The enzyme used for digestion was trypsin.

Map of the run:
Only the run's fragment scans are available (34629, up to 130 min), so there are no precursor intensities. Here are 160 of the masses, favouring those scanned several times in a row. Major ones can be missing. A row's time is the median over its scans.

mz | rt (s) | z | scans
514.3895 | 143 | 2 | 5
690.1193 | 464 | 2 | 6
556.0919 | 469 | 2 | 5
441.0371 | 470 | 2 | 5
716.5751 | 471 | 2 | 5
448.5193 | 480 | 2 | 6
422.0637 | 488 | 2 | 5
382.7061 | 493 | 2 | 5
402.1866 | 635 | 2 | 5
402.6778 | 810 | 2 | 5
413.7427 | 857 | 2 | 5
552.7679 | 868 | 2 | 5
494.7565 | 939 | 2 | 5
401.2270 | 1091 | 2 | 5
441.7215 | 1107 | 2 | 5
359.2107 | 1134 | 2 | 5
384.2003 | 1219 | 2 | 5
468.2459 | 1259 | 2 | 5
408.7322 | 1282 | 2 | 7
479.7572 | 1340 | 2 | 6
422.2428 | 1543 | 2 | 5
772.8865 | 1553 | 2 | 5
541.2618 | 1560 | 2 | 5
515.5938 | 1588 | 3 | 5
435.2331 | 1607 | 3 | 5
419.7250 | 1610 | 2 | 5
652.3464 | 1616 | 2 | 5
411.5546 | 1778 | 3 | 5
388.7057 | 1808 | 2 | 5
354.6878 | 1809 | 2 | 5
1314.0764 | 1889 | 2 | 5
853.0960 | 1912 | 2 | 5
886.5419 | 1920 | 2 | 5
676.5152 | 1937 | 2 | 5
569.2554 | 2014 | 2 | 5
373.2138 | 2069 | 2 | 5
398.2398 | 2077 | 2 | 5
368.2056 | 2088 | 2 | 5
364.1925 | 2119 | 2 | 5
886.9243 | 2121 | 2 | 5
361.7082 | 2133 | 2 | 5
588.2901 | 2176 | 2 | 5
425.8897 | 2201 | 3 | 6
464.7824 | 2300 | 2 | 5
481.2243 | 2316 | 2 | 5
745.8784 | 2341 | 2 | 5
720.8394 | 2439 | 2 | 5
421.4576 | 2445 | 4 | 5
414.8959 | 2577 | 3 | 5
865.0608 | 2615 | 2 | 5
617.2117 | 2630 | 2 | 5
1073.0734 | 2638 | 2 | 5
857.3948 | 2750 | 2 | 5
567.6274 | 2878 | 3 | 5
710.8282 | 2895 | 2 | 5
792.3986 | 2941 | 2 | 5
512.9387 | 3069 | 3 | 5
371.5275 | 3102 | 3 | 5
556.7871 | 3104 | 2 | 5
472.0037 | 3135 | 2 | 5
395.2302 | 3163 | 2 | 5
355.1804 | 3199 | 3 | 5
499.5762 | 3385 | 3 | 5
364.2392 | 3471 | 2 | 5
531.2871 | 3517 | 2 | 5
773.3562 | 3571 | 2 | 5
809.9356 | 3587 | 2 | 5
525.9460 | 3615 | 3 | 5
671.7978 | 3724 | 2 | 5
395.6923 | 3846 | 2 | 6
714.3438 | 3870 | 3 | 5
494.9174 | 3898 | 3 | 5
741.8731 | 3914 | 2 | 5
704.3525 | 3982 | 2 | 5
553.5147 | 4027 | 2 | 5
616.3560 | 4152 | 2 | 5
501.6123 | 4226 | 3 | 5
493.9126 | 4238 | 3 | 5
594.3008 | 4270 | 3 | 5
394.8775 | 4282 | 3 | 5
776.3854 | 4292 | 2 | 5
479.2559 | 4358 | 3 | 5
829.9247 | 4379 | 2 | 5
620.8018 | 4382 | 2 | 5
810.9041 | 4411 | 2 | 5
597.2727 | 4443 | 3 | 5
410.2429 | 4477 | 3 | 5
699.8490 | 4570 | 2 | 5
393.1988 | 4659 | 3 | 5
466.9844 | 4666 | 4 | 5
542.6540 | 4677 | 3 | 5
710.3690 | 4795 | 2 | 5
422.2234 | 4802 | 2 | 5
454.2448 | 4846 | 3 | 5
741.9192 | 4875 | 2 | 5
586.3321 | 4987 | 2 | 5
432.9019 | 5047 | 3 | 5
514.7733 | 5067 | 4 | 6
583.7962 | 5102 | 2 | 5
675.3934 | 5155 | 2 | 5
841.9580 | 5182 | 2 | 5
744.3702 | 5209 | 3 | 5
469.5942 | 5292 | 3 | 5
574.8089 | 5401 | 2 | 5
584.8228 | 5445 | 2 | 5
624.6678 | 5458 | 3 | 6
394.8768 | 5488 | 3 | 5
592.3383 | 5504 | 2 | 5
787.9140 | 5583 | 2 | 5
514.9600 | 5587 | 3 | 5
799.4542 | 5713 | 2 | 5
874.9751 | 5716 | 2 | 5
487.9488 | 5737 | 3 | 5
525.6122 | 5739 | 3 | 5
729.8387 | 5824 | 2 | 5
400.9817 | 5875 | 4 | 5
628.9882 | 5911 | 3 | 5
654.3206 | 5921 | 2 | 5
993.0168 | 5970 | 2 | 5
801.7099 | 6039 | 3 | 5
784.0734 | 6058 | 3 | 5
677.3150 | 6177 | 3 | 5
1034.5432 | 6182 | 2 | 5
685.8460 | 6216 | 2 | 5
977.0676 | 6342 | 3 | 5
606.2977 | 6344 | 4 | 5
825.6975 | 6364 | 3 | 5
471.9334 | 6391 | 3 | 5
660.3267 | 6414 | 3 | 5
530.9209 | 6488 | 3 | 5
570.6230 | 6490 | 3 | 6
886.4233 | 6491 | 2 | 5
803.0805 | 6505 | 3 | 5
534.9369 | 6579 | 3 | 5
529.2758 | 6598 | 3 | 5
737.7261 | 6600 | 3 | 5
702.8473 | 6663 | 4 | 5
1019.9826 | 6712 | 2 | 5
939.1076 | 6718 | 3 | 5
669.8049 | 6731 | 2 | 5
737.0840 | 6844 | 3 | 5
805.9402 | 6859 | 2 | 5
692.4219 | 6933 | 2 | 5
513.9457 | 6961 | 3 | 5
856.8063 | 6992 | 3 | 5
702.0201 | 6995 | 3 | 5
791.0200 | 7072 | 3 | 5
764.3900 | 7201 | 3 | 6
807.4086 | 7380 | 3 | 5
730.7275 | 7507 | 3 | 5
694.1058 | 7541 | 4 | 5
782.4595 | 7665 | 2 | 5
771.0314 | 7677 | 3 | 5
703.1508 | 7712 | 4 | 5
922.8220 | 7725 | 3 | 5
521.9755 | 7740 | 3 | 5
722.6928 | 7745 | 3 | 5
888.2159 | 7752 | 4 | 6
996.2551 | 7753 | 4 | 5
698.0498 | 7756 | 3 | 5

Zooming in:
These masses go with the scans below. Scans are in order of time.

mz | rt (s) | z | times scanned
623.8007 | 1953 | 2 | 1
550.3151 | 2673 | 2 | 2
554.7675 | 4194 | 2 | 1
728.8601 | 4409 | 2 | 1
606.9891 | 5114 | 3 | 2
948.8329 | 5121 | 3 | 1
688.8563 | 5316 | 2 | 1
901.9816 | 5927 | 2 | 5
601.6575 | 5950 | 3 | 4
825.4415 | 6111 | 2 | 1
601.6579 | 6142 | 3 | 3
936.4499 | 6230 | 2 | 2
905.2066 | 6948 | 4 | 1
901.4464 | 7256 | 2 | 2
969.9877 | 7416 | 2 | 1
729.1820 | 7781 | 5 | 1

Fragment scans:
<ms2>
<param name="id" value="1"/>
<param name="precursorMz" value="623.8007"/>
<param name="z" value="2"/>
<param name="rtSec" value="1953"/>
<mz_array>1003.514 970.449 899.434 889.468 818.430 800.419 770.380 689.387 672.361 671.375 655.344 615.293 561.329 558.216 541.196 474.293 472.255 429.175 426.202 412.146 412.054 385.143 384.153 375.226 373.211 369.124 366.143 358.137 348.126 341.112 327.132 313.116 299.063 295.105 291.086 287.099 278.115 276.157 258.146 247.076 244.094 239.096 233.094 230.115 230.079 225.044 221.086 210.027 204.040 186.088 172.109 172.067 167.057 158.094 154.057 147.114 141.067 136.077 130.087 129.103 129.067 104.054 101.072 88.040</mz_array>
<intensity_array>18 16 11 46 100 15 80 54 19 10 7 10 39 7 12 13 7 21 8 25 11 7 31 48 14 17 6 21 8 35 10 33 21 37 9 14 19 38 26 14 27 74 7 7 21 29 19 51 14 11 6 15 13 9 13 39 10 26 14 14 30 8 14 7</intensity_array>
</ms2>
Top hit: AGDNAEQSVVEK
Est. probability: 99%
Marked peaks:
88.040,Imm-D
101.072,a2
129.067,b2
129.103,y1-H2O
130.087,y1-NH3
147.114,y1
158.094,internal NA-CO
186.088,internal NA
230.079,internal DN
244.094,b3
258.146,y2-H2O
276.157,y2
287.099,internal GDN
341.112,b4-NH3
358.137,b4
375.226,y3
412.146,b5-NH3
429.175,b5
474.293,y4
541.196,b6-NH3
558.216,b6
561.329,y5
615.293,prec-NH3^2
671.375,y6-H2O
672.361,y6-NH3
689.387,y6
800.419,y7-H2O
818.430,y7
889.468,y8
1003.514,y9

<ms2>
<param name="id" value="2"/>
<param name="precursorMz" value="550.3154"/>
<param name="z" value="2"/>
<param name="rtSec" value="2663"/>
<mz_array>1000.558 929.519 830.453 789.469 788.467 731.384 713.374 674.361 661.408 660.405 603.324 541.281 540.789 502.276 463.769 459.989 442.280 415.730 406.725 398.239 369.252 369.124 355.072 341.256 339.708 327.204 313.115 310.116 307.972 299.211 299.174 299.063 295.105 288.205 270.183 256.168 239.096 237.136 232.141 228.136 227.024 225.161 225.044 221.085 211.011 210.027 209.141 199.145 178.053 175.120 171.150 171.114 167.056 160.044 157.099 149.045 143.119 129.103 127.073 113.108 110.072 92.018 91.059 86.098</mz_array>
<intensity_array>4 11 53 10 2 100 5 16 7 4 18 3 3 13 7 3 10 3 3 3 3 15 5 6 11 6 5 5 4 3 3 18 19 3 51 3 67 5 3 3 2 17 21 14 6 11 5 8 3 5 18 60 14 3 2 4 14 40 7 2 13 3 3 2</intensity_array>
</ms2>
Top hit: VAVVGATGNVGR
Est. probability: 99%
Marked peaks:
129.103,internal VG-CO
143.119,a2
157.099,internal VG
171.114,b2
171.150,internal VV-CO
175.120,y1
199.145,internal VV
228.136,internal VGA
232.141,y2
256.168,internal VVG
270.183,b3
327.204,internal AVVG
341.256,a4
369.252,b4
406.725,y9-H2O^2
415.730,y9^2
502.276,y5
603.324,y6
674.361,y7
713.374,y8-H2O
731.384,y8
830.453,y9
929.519,y10
1000.558,y11

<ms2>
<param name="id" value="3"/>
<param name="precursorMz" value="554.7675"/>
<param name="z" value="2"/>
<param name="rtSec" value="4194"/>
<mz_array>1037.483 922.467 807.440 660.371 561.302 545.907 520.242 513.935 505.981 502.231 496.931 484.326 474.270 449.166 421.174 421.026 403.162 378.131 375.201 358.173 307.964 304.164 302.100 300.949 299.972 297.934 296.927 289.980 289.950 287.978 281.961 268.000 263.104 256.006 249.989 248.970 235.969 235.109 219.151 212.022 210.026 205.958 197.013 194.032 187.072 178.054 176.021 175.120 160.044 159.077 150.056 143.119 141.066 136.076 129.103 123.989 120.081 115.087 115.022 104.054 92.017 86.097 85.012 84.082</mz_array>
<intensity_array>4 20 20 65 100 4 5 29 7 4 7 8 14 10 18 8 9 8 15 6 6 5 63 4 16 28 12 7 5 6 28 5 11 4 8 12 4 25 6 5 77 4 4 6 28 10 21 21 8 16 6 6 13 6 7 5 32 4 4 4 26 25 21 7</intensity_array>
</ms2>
Top hit: ADDFVSVAER
Est. probability: 99%
Marked peaks:
120.081,Imm-F
159.077,a2
175.120,y1
187.072,b2
235.109,internal DF-CO
263.104,internal DF
302.100,b3
304.164,y2
358.173,y3-NH3
375.201,y3
378.131,internal DDF
421.174,a4
449.166,b4
474.270,y4
561.302,y5
660.371,y6
807.440,y7
922.467,y8

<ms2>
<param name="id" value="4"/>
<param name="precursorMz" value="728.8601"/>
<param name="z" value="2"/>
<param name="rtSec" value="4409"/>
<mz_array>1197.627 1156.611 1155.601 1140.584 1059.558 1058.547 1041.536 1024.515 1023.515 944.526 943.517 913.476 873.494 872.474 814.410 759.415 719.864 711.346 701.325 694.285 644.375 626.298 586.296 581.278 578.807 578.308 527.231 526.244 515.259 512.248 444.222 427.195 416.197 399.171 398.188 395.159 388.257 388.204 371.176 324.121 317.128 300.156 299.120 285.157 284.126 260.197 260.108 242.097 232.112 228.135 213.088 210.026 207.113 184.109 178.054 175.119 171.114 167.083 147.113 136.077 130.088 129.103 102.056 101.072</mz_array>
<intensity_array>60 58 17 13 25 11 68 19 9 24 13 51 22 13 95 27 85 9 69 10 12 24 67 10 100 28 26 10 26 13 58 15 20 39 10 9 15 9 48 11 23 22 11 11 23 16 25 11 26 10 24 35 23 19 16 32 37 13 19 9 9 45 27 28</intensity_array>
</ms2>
Top hit: QMGVQVIDAAPGDR
Est. probability: 90%
Marked peaks:
101.072,a1
175.119,y1
228.135,internal VQ
232.112,a2
242.097,b2-H2O
260.108,b2
285.157,internal GVQ
299.120,b3-H2O
300.156,internal IDA
317.128,b3
388.204,a4
398.188,b4-H2O
399.171,b4-NH3
416.197,b4
427.195,y4-NH3
444.222,y4
515.259,y5
526.244,b5-H2O
527.231,b5-NH3
586.296,y6
626.298,b6-NH3
701.325,y7
719.864,prec-H2O^2
814.410,y8
913.476,y9
1024.515,y10-NH3
1041.536,y10
1197.627,y12

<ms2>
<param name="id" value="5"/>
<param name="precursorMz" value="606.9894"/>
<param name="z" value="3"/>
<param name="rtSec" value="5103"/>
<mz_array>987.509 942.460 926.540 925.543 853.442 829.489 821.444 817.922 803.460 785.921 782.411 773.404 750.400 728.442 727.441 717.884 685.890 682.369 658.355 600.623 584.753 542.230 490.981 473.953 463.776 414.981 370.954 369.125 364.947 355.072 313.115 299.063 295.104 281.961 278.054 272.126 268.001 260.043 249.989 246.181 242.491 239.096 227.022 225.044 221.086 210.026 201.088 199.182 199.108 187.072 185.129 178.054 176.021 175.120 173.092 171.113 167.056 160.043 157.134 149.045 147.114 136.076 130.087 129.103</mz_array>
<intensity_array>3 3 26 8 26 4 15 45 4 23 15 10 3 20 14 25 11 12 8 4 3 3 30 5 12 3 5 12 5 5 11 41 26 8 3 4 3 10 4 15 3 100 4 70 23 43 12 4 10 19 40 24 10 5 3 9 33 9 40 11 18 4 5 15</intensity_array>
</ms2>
Top hit: LAAEAGM[Oxidation]DKLSLEEVVK
Est. probability: 99%
Marked peaks:
129.103,y1-H2O
130.087,y1-NH3
147.114,y1
157.134,a2
185.129,b2
246.181,y2
272.126,internal AAE
682.369,y12^2
717.884,y13^2
750.400,y14-CH4SO^2
773.404,y14-H2O^2
782.411,y14^2
785.921,y15-CH4SO^2
803.460,y7
817.922,y15^2
821.444,y16-CH4SO^2
853.442,y16^2

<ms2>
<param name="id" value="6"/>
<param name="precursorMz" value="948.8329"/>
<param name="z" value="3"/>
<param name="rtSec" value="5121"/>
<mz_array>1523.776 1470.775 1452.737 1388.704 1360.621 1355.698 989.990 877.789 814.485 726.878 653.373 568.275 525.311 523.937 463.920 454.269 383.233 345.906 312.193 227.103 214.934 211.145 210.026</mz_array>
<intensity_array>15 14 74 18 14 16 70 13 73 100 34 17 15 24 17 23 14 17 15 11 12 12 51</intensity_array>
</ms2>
Top hit: IVPLTAAAQPASAEAPPEAEDPKITEAR selected as M+1
Est. probability: 60%
Runners-up: something else 40%
Marked peaks:
211.145,internal PL
227.103,internal PE
312.193,internal PLT
383.233,internal PLTA
454.269,internal DPKI
726.878,y13^2
814.485,y7
877.789,y26^3
989.990,y19^2
1355.698,y12
1452.737,y13
1470.775,b16-H2O
1523.776,y14

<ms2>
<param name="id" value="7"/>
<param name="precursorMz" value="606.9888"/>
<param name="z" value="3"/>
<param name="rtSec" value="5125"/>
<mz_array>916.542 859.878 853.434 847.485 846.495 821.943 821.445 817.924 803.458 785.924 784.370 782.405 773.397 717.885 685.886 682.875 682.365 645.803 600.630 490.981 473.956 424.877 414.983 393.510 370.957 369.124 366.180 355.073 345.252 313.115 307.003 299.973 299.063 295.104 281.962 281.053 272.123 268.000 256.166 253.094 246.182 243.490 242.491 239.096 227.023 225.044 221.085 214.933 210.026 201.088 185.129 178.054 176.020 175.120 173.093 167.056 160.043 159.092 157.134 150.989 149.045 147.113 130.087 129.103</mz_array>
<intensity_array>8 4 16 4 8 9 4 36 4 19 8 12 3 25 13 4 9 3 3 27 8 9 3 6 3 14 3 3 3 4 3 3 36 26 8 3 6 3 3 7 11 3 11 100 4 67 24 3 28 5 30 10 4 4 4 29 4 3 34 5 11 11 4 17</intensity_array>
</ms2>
The same precursor as scan 5 and at about the same time. Recurring here: that scan's y1, y2, y7, y12^2, y13^2, y14^2, y15^2 and y16^2.
Top hit: LAAEAGM[Oxidation]DKLSLEEVVK
Est. probability: 99%
Marked peaks:
129.103,y1-H2O
130.087,y1-NH3
147.113,y1
157.134,a2
185.129,b2
246.182,y2
256.166,b3
272.123,internal AAE
345.252,y3
682.365,y12^2
685.886,y13-CH4SO^2
717.885,y13^2
773.397,y14-H2O^2
782.405,y14^2
785.924,y15-CH4SO^2
803.458,y7
817.924,y15^2
821.445,y16-CH4SO^2
853.434,y16^2
916.542,y8

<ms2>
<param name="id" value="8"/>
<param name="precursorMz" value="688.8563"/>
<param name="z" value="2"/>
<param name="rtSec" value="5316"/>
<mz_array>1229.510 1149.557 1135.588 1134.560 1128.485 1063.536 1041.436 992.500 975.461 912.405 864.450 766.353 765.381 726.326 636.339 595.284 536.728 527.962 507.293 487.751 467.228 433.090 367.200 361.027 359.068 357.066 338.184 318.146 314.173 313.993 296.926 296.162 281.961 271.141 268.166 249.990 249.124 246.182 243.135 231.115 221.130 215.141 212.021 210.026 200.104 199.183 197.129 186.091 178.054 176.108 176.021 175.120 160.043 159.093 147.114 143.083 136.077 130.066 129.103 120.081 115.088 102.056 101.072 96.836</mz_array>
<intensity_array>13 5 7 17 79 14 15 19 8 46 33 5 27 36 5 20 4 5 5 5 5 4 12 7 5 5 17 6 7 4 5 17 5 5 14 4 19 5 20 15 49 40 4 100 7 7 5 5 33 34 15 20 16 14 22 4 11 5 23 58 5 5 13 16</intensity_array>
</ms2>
Top hit: ELAAQVEENFVK
Est. probability: 99%
Marked peaks:
101.072,Imm-Q
102.056,a1
120.081,Imm-F
129.103,y1-H2O
147.114,y1
215.141,a2
243.135,b2
246.182,y2
271.141,internal AAQ
296.162,b3-H2O
314.173,b3
367.200,b4-H2O
487.751,y8-H2O^2
507.293,y4
636.339,y5
765.381,y6
864.450,y7
992.500,y8
1063.536,y9
Further peaks fit a co-eluting peptide: FTSEWMQEYR [z=2] - y1 175.120, b2 249.124, y2 338.184, y3 467.228, y4 595.284, y5 726.326, y6 912.405, y8 1128.485

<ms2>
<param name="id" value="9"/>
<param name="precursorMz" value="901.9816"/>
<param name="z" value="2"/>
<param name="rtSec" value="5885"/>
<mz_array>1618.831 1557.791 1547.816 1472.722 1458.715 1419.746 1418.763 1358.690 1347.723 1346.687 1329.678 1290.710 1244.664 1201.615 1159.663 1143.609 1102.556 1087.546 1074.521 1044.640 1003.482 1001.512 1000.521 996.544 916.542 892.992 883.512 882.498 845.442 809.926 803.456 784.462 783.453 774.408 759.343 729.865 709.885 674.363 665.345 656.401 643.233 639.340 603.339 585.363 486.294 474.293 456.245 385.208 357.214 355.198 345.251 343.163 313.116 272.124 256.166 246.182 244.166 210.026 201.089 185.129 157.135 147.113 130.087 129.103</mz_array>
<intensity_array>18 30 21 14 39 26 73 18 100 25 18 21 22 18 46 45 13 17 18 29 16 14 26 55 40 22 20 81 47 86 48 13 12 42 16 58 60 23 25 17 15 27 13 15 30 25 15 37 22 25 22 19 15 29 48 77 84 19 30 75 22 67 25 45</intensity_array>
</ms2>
Compared with scan 7, the neutral mass is about 16.00 Da lighter. Recurring here: that scan's b2, b3, y1, y2, y3, y7 and y8. Moved by the same mass, divided by the ion's charge: scan 7's y12^2 to 674.363, y13^2 to 709.885, y14^2 to 774.408, y15^2 to 809.926, y16^2 to 845.442.
Top hit: LAAEAGMDKLSLEEVVK
Est. probability: 99%
Marked peaks:
129.103,y1-H2O
130.087,y1-NH3
147.113,y1
157.135,a2
185.129,b2
201.089,internal AE
246.182,y2
256.166,b3
272.124,internal AAE
343.163,internal AAEA
345.251,y3
357.214,a4
385.208,b4
456.245,b5
474.293,y4
603.339,y5
665.345,b13^2
674.363,y12^2
709.885,y13^2
729.865,b14^2
759.343,b8
774.408,y14^2
803.456,y7
809.926,y15^2
845.442,y16^2
892.992,prec-H2O^2
916.542,y8
1000.521,b10
1044.640,y9
1087.546,b11
1159.663,y10
1290.710,y11
1329.678,b13
1347.723,y12
1418.763,y13
1458.715,b14
1547.816,y14
1557.791,b15
1618.831,y15
Further peaks fit a co-eluting peptide: GDGTNNTFNPEAVLEPK [z=2] - y2 244.166, y4 486.294, y5 585.363, y6 656.401, y8 882.498, y9 996.544, y10 1143.609, y11 1244.664

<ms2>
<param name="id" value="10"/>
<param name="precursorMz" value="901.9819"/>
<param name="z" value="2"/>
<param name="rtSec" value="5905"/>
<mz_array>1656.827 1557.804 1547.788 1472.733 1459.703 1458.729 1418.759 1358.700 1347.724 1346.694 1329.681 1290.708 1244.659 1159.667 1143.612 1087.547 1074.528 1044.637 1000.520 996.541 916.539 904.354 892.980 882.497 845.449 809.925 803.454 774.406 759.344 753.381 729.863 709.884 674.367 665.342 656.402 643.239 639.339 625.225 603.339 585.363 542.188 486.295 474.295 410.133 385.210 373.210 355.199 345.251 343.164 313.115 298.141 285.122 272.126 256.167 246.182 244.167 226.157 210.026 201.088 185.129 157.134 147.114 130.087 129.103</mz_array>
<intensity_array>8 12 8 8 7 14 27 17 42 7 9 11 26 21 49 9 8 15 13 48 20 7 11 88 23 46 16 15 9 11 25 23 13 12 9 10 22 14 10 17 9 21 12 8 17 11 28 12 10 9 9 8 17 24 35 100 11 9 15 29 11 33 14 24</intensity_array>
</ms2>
The same precursor as scan 9 and at about the same time. The peaks in common include scan 9's y11, y12, y12^2, y13, y13^2, y14^2, y15^2 and y16^2.
Top hit: LAAEAGMDKLSLEEVVK
Est. probability: 99%
Marked peaks:
129.103,y1-H2O
130.087,y1-NH3
147.114,y1
157.134,a2
185.129,b2
201.088,internal AE
246.182,y2
256.167,b3
272.126,internal AAE
343.164,internal AAEA
345.251,y3
385.210,b4
474.295,y4
603.339,y5
665.342,b13^2
674.367,y12^2
709.884,y13^2
729.863,b14^2
759.344,b8
774.406,y14^2
803.454,y7
809.925,y15^2
845.449,y16^2
892.980,prec-H2O^2
916.539,y8
1000.520,b10
1044.637,y9
1087.547,b11
1159.667,y10
1290.708,y11
1329.681,b13
1347.724,y12
1418.759,y13
1458.729,b14
1557.804,b15
Further peaks fit a co-eluting peptide: GDGTNNTFNPEAVLEPK [z=2] - y2 244.167, y3 373.210, y4 486.295, y5 585.363, y6 656.402, y8 882.497, y9 996.541, y10 1143.612, y11 1244.659, y12 1358.700

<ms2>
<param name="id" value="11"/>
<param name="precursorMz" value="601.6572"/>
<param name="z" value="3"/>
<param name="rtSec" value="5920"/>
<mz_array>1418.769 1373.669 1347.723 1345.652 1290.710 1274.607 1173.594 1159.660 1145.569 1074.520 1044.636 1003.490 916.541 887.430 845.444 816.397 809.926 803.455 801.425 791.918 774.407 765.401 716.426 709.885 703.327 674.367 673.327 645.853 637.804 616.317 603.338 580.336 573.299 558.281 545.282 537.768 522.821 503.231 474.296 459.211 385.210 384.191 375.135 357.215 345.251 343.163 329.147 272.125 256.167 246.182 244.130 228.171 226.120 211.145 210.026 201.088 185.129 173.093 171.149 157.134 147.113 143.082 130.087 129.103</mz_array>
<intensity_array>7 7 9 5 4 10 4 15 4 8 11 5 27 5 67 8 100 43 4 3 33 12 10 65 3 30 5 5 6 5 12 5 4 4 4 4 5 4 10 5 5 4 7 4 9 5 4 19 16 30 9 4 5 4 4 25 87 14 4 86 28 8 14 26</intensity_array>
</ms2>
The same neutral mass as scan 10, at another charge and at about the same time. Recurring here: that scan's y11, y12, y12^2, y13, y13^2, y14^2, y15^2 and y16^2.
Top hit: LAAEAGMDKLSLEEVVK
Est. probability: 99%
Marked peaks:
129.103,y1-H2O
130.087,y1-NH3
143.082,internal AA
147.113,y1
157.134,a2
173.093,internal AE-CO
185.129,b2
201.088,internal AE
228.171,a3
244.130,internal DK
246.182,y2
256.167,b3
272.125,internal AAE
329.147,internal AEAG
343.163,internal AAEA
345.251,y3
357.215,a4
375.135,internal AGMD
385.210,b4
459.211,internal SLEE
474.296,y4
522.821,y9^2
580.336,y10^2
603.338,y5
645.853,y11^2
674.367,y12^2
709.885,y13^2
716.426,y6
765.401,y14-H2O^2
774.407,y14^2
803.455,y7
809.926,y15^2
845.444,y16^2
887.430,b9
916.541,y8
1044.636,y9
1159.660,y10
1290.710,y11
1347.723,y12
1418.769,y13

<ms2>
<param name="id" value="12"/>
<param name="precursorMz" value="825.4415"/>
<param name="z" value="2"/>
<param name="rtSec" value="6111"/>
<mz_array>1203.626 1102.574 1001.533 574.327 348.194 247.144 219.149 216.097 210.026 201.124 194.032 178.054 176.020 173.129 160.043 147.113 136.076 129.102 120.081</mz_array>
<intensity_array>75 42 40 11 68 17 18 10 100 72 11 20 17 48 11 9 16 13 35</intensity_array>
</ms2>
Top hit: TVFVTTGAEAVENAIK
Est. probability: 90%
Marked peaks:
120.081,Imm-F
129.102,y1-H2O
147.113,y1
173.129,a2
201.124,b2
219.149,internal VF-CO
247.144,internal VF
348.194,b3
574.327,y5
1001.533,y10
1102.574,y11
1203.626,y12

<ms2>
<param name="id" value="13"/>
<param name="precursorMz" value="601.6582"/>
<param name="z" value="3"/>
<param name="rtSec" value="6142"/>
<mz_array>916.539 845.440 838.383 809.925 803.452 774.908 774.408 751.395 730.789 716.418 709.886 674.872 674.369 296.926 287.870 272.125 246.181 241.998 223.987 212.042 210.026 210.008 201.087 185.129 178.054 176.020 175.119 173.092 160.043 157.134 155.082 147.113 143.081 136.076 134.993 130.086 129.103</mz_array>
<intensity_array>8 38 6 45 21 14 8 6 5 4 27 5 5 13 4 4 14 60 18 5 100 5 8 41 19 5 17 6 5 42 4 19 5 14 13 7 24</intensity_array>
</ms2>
Same precursor as scan 11, but 4 min later. Shared peaks include that scan's y6, y7, y8, y12^2, y13^2, y14^2, y15^2 and y16^2.
Top hit: LAAEAGMDKLSLEEVVK
Est. probability: 99%
Marked peaks:
129.103,y1-H2O
130.086,y1-NH3
143.081,internal AA
147.113,y1
157.134,a2
173.092,internal AE-CO
185.129,b2
201.087,internal AE
246.181,y2
272.125,internal AAE
674.369,y12^2
674.872,y12^2 M+1
709.886,y13^2
716.418,y6
774.408,y14^2
774.908,y14^2 M+1
803.452,y7
809.925,y15^2
845.440,y16^2
916.539,y8

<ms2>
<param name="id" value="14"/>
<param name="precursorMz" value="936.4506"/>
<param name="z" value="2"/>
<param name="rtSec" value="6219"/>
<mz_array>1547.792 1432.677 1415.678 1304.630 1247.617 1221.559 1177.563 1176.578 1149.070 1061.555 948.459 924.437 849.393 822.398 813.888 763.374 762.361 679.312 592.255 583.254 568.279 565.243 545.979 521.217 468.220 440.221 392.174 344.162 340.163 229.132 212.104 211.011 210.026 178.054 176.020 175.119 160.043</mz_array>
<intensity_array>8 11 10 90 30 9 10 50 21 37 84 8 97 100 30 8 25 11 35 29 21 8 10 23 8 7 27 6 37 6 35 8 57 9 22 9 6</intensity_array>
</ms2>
Top hit: LDPNQGADIVSGIAEGC[Carbamidomethyl]R
Est. probability: 99%
Marked peaks:
175.119,y1
212.104,internal PN
340.163,internal PNQ
392.174,y3
440.221,b4
468.220,internal PNQGA
521.217,y4
568.279,b5
583.254,internal PNQGAD
592.255,y5
679.312,b7-NH3
762.361,y7
813.888,y16-NH3^2
822.398,y16^2
849.393,y8
924.437,b9
948.459,y9
1061.555,y10
1176.578,y11
1247.617,y12
1304.630,y13
1415.678,y14-NH3
1432.677,y14

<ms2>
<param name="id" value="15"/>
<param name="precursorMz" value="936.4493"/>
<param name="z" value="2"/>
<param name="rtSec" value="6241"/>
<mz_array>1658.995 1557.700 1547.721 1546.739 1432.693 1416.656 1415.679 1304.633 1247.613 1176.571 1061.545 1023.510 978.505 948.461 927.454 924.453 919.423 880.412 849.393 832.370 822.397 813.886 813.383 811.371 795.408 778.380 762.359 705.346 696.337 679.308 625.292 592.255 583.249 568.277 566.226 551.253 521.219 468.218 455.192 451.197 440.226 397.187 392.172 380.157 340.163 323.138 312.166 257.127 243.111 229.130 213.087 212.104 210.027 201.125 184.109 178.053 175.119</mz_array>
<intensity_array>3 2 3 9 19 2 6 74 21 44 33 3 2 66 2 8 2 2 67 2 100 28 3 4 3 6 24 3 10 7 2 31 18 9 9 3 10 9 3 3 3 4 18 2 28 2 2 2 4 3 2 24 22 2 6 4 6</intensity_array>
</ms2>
Same precursor as scan 14 and at about the same time. Recurring here: that scan's y8, y9, y10, y11, y12, y13, y14 and y16^2.
Top hit: LDPNQGADIVSGIAEGC[Carbamidomethyl]R
Est. probability: 99%
Marked peaks:
175.119,y1
184.109,internal PN-CO
201.125,a2
212.104,internal PN
213.087,internal DP
243.111,internal NQ
257.127,internal QGA
340.163,internal PNQ
392.172,y3
397.187,internal PNQG
455.192,internal DPNQ
521.219,y4
551.253,b5-NH3
568.277,b5
583.249,internal PNQGAD
592.255,y5
625.292,b6
679.308,b7-NH3
696.337,b7
705.346,y6
762.359,y7
811.371,b8
813.383,y16-H2O^2
813.886,y16-NH3^2
822.397,y16^2
832.370,y8-NH3
849.393,y8
924.453,b9
927.454,prec-H2O^2
948.461,y9
1023.510,b10
1061.545,y10
1176.571,y11
1247.613,y12
1304.633,y13
1415.679,y14-NH3
1432.693,y14
1546.739,y15

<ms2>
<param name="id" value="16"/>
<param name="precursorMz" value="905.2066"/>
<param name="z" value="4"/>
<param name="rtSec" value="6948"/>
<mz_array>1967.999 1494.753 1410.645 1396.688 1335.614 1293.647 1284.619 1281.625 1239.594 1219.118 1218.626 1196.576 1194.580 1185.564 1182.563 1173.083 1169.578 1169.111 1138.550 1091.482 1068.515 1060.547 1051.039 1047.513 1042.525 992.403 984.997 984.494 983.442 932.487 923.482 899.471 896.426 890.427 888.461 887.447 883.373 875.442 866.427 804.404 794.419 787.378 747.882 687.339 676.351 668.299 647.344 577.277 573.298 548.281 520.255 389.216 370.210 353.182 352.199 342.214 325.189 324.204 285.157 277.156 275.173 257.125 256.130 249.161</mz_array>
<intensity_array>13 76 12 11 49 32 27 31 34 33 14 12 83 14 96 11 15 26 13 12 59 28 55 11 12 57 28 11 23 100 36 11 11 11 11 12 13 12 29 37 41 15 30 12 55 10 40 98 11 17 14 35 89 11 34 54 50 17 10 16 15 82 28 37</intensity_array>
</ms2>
Top hit: QAGIPIVN[Deamidated]SDDGAVRNGVVPASFAVNYTQVGMNAGK
Est. probability: 60%
Runners-up: QAGIPIVNSDDGAVRN[Deamidated]GVVPASFAVNYTQVGMNAGK 20%; something else 20%
Marked peaks for the first candidate:
256.130,internal PAS
257.125,b3
275.173,y3
285.157,internal AVN
342.214,a4
352.199,b4-H2O
353.182,b4-NH3
370.210,b4
389.216,y4
520.255,y5
577.277,y6
676.351,y7
747.882,b15^2
787.378,y8-NH3
804.404,y8
887.447,y9-H2O
923.482,b19-H2O^2
932.487,b19^2
1051.039,b22-H2O^2
1068.515,y10
1169.111,b24^2
1182.563,y11
1218.626,b25^2
1219.118,b25^2 M+1
1239.594,b13
1281.625,y12
1494.753,b15

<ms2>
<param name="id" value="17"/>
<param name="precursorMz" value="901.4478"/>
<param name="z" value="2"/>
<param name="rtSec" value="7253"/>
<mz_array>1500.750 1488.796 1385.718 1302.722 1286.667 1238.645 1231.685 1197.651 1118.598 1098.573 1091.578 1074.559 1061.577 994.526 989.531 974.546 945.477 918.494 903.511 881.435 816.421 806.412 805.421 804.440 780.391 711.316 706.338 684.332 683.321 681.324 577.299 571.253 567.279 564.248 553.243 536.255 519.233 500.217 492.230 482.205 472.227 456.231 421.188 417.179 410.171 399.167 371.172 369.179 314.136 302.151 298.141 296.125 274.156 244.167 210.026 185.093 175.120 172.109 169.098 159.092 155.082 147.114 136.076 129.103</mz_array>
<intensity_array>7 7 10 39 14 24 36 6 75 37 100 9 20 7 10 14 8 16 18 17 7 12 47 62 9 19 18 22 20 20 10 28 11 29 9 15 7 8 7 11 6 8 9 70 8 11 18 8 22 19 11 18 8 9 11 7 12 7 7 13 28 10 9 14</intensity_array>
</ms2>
Top hit: PGFDFFPLTVNYQEK
Est. probability: 99%
Marked peaks:
129.103,y1-H2O
136.076,Imm-Y
147.114,y1
155.082,b2
274.156,a3
302.151,b3
399.167,b4-H2O
410.171,internal FDF
417.179,b4
536.255,a5
564.248,b5
567.279,y4
681.324,y5
683.321,a6
711.316,b6
780.391,y6
881.435,y7
994.526,y8
1074.559,y9-NH3
1091.578,y9
1238.645,y10
1385.718,y11
1500.750,y12

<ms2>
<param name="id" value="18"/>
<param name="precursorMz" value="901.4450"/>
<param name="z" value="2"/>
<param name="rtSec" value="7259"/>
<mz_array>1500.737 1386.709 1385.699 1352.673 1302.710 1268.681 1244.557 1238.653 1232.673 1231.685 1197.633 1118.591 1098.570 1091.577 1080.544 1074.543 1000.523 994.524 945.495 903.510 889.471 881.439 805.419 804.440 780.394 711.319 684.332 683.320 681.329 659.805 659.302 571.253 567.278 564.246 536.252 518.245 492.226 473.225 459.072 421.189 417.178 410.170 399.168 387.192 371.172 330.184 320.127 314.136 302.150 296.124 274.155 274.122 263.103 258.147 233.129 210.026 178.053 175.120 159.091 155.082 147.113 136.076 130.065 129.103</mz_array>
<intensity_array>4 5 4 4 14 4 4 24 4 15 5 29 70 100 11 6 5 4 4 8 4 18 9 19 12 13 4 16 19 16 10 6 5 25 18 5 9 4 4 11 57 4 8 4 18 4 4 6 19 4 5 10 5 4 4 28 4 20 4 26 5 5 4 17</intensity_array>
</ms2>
The same precursor as scan 17 and at about the same time. The peaks in common include scan 17's y5, y6, y7, y8, y9, y10, y11 and y12.
Top hit: PGFDFFPLTVNYQEK
Est. probability: 99%
Marked peaks:
129.103,y1-H2O
136.076,Imm-Y
147.113,y1
155.082,b2
258.147,y2-H2O
263.103,internal FD
274.155,a3
302.150,b3
320.127,internal GFD
387.192,y3-NH3
399.168,b4-H2O
410.170,internal FDF
417.178,b4
536.252,a5
564.246,b5
567.278,y4
681.329,y5
683.320,a6
711.319,b6
780.394,y6
881.439,y7
994.524,y8
1074.543,y9-NH3
1091.577,y9
1238.653,y10
1385.699,y11
1386.709,y11 M+1
1500.737,y12

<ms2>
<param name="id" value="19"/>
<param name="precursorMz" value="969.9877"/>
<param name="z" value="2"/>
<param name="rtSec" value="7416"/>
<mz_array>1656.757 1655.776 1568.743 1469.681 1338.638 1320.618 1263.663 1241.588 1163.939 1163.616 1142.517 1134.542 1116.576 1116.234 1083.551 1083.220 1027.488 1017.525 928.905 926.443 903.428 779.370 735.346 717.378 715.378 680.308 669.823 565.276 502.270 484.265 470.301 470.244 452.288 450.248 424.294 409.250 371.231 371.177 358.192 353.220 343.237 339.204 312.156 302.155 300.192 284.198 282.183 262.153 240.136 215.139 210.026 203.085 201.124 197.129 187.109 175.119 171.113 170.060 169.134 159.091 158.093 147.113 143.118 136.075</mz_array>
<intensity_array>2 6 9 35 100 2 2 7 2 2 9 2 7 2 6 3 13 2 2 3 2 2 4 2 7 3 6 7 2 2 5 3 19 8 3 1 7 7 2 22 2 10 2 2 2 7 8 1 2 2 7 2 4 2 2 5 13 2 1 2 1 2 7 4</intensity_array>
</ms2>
Top hit: AVLSVMPVDTFVDDAFGR
Est. probability: 99%
Marked peaks:
143.118,a2
158.093,y1-NH3
169.134,internal PV-CO
171.113,b2
175.119,y1
187.109,internal SV
197.129,internal PV
201.124,internal LS
282.183,internal VLS-H2O
284.198,b3
300.192,internal VLS
312.156,internal PVD
343.237,a4
353.220,b4-H2O
371.231,b4
450.248,y4
452.288,b5-H2O
470.301,b5
565.276,y5
669.823,y12^2
680.308,y6
735.346,y13^2
779.370,y7
926.443,y8
1027.488,y9
1142.517,y10
1241.588,y11
1320.618,y12-H2O
1338.638,y12
1469.681,y13
1568.743,y14
1655.776,y15

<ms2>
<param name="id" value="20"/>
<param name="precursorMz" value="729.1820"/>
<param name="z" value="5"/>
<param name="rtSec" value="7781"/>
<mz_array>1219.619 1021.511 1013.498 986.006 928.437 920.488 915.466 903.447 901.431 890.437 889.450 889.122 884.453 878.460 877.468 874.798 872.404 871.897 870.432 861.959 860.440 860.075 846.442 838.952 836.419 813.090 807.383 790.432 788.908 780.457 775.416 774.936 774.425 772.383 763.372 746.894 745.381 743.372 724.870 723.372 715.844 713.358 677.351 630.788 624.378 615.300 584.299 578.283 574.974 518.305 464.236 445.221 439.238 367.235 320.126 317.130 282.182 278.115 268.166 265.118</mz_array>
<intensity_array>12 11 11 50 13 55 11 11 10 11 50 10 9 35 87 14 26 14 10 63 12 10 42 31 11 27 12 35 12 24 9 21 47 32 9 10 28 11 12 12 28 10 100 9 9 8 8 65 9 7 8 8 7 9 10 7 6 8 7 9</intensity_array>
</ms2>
Top hit: YNTSENHKNTAVAIQEQLKPLGVEVSLVNTDTK selected as M+1
Est. probability: 85%
Runners-up: something else 15%
Marked peaks:
268.166,internal PLG
278.115,b2
367.235,internal PLGV
439.238,y8^2
464.236,y4
578.283,y5
630.788,b11^2
677.351,y6
715.844,b13^2
763.372,b14-H2O^2
772.383,b14^2
790.432,y7
813.090,b22^3
836.419,b15^2
860.440,y8-NH3
877.468,y8
889.122,b24^3
889.450,b24^3 M+1
1021.511,b18^2

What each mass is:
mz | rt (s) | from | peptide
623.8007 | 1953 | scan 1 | AGDNAEQSVVEK
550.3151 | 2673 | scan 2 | VAVVGATGNVGR
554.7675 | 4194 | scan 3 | ADDFVSVAER
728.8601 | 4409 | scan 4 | QMGVQVIDAAPGDR
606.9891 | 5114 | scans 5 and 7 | LAAEAGM[Oxidation]DKLSLEEVVK
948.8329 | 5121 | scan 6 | IVPLTAAAQPASAEAPPEAEDPKITEAR selected as M+1 (uncertain)
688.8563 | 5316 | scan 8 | ELAAQVEENFVK
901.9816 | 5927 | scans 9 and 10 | LAAEAGMDKLSLEEVVK
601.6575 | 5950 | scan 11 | LAAEAGMDKLSLEEVVK
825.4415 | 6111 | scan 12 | TVFVTTGAEAVENAIK
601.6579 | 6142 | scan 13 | LAAEAGMDKLSLEEVVK
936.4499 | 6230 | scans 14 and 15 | LDPNQGADIVSGIAEGC[Carbamidomethyl]R
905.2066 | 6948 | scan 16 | QAGIPIVN[Deamidated]SDDGAVRNGVVPASFAVNYTQVGMNAGK (uncertain)
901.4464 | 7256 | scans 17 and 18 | PGFDFFPLTVNYQEK
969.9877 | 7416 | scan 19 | AVLSVMPVDTFVDDAFGR
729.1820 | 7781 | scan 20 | YNTSENHKNTAVAIQEQLKPLGVEVSLVNTDTK selected as M+1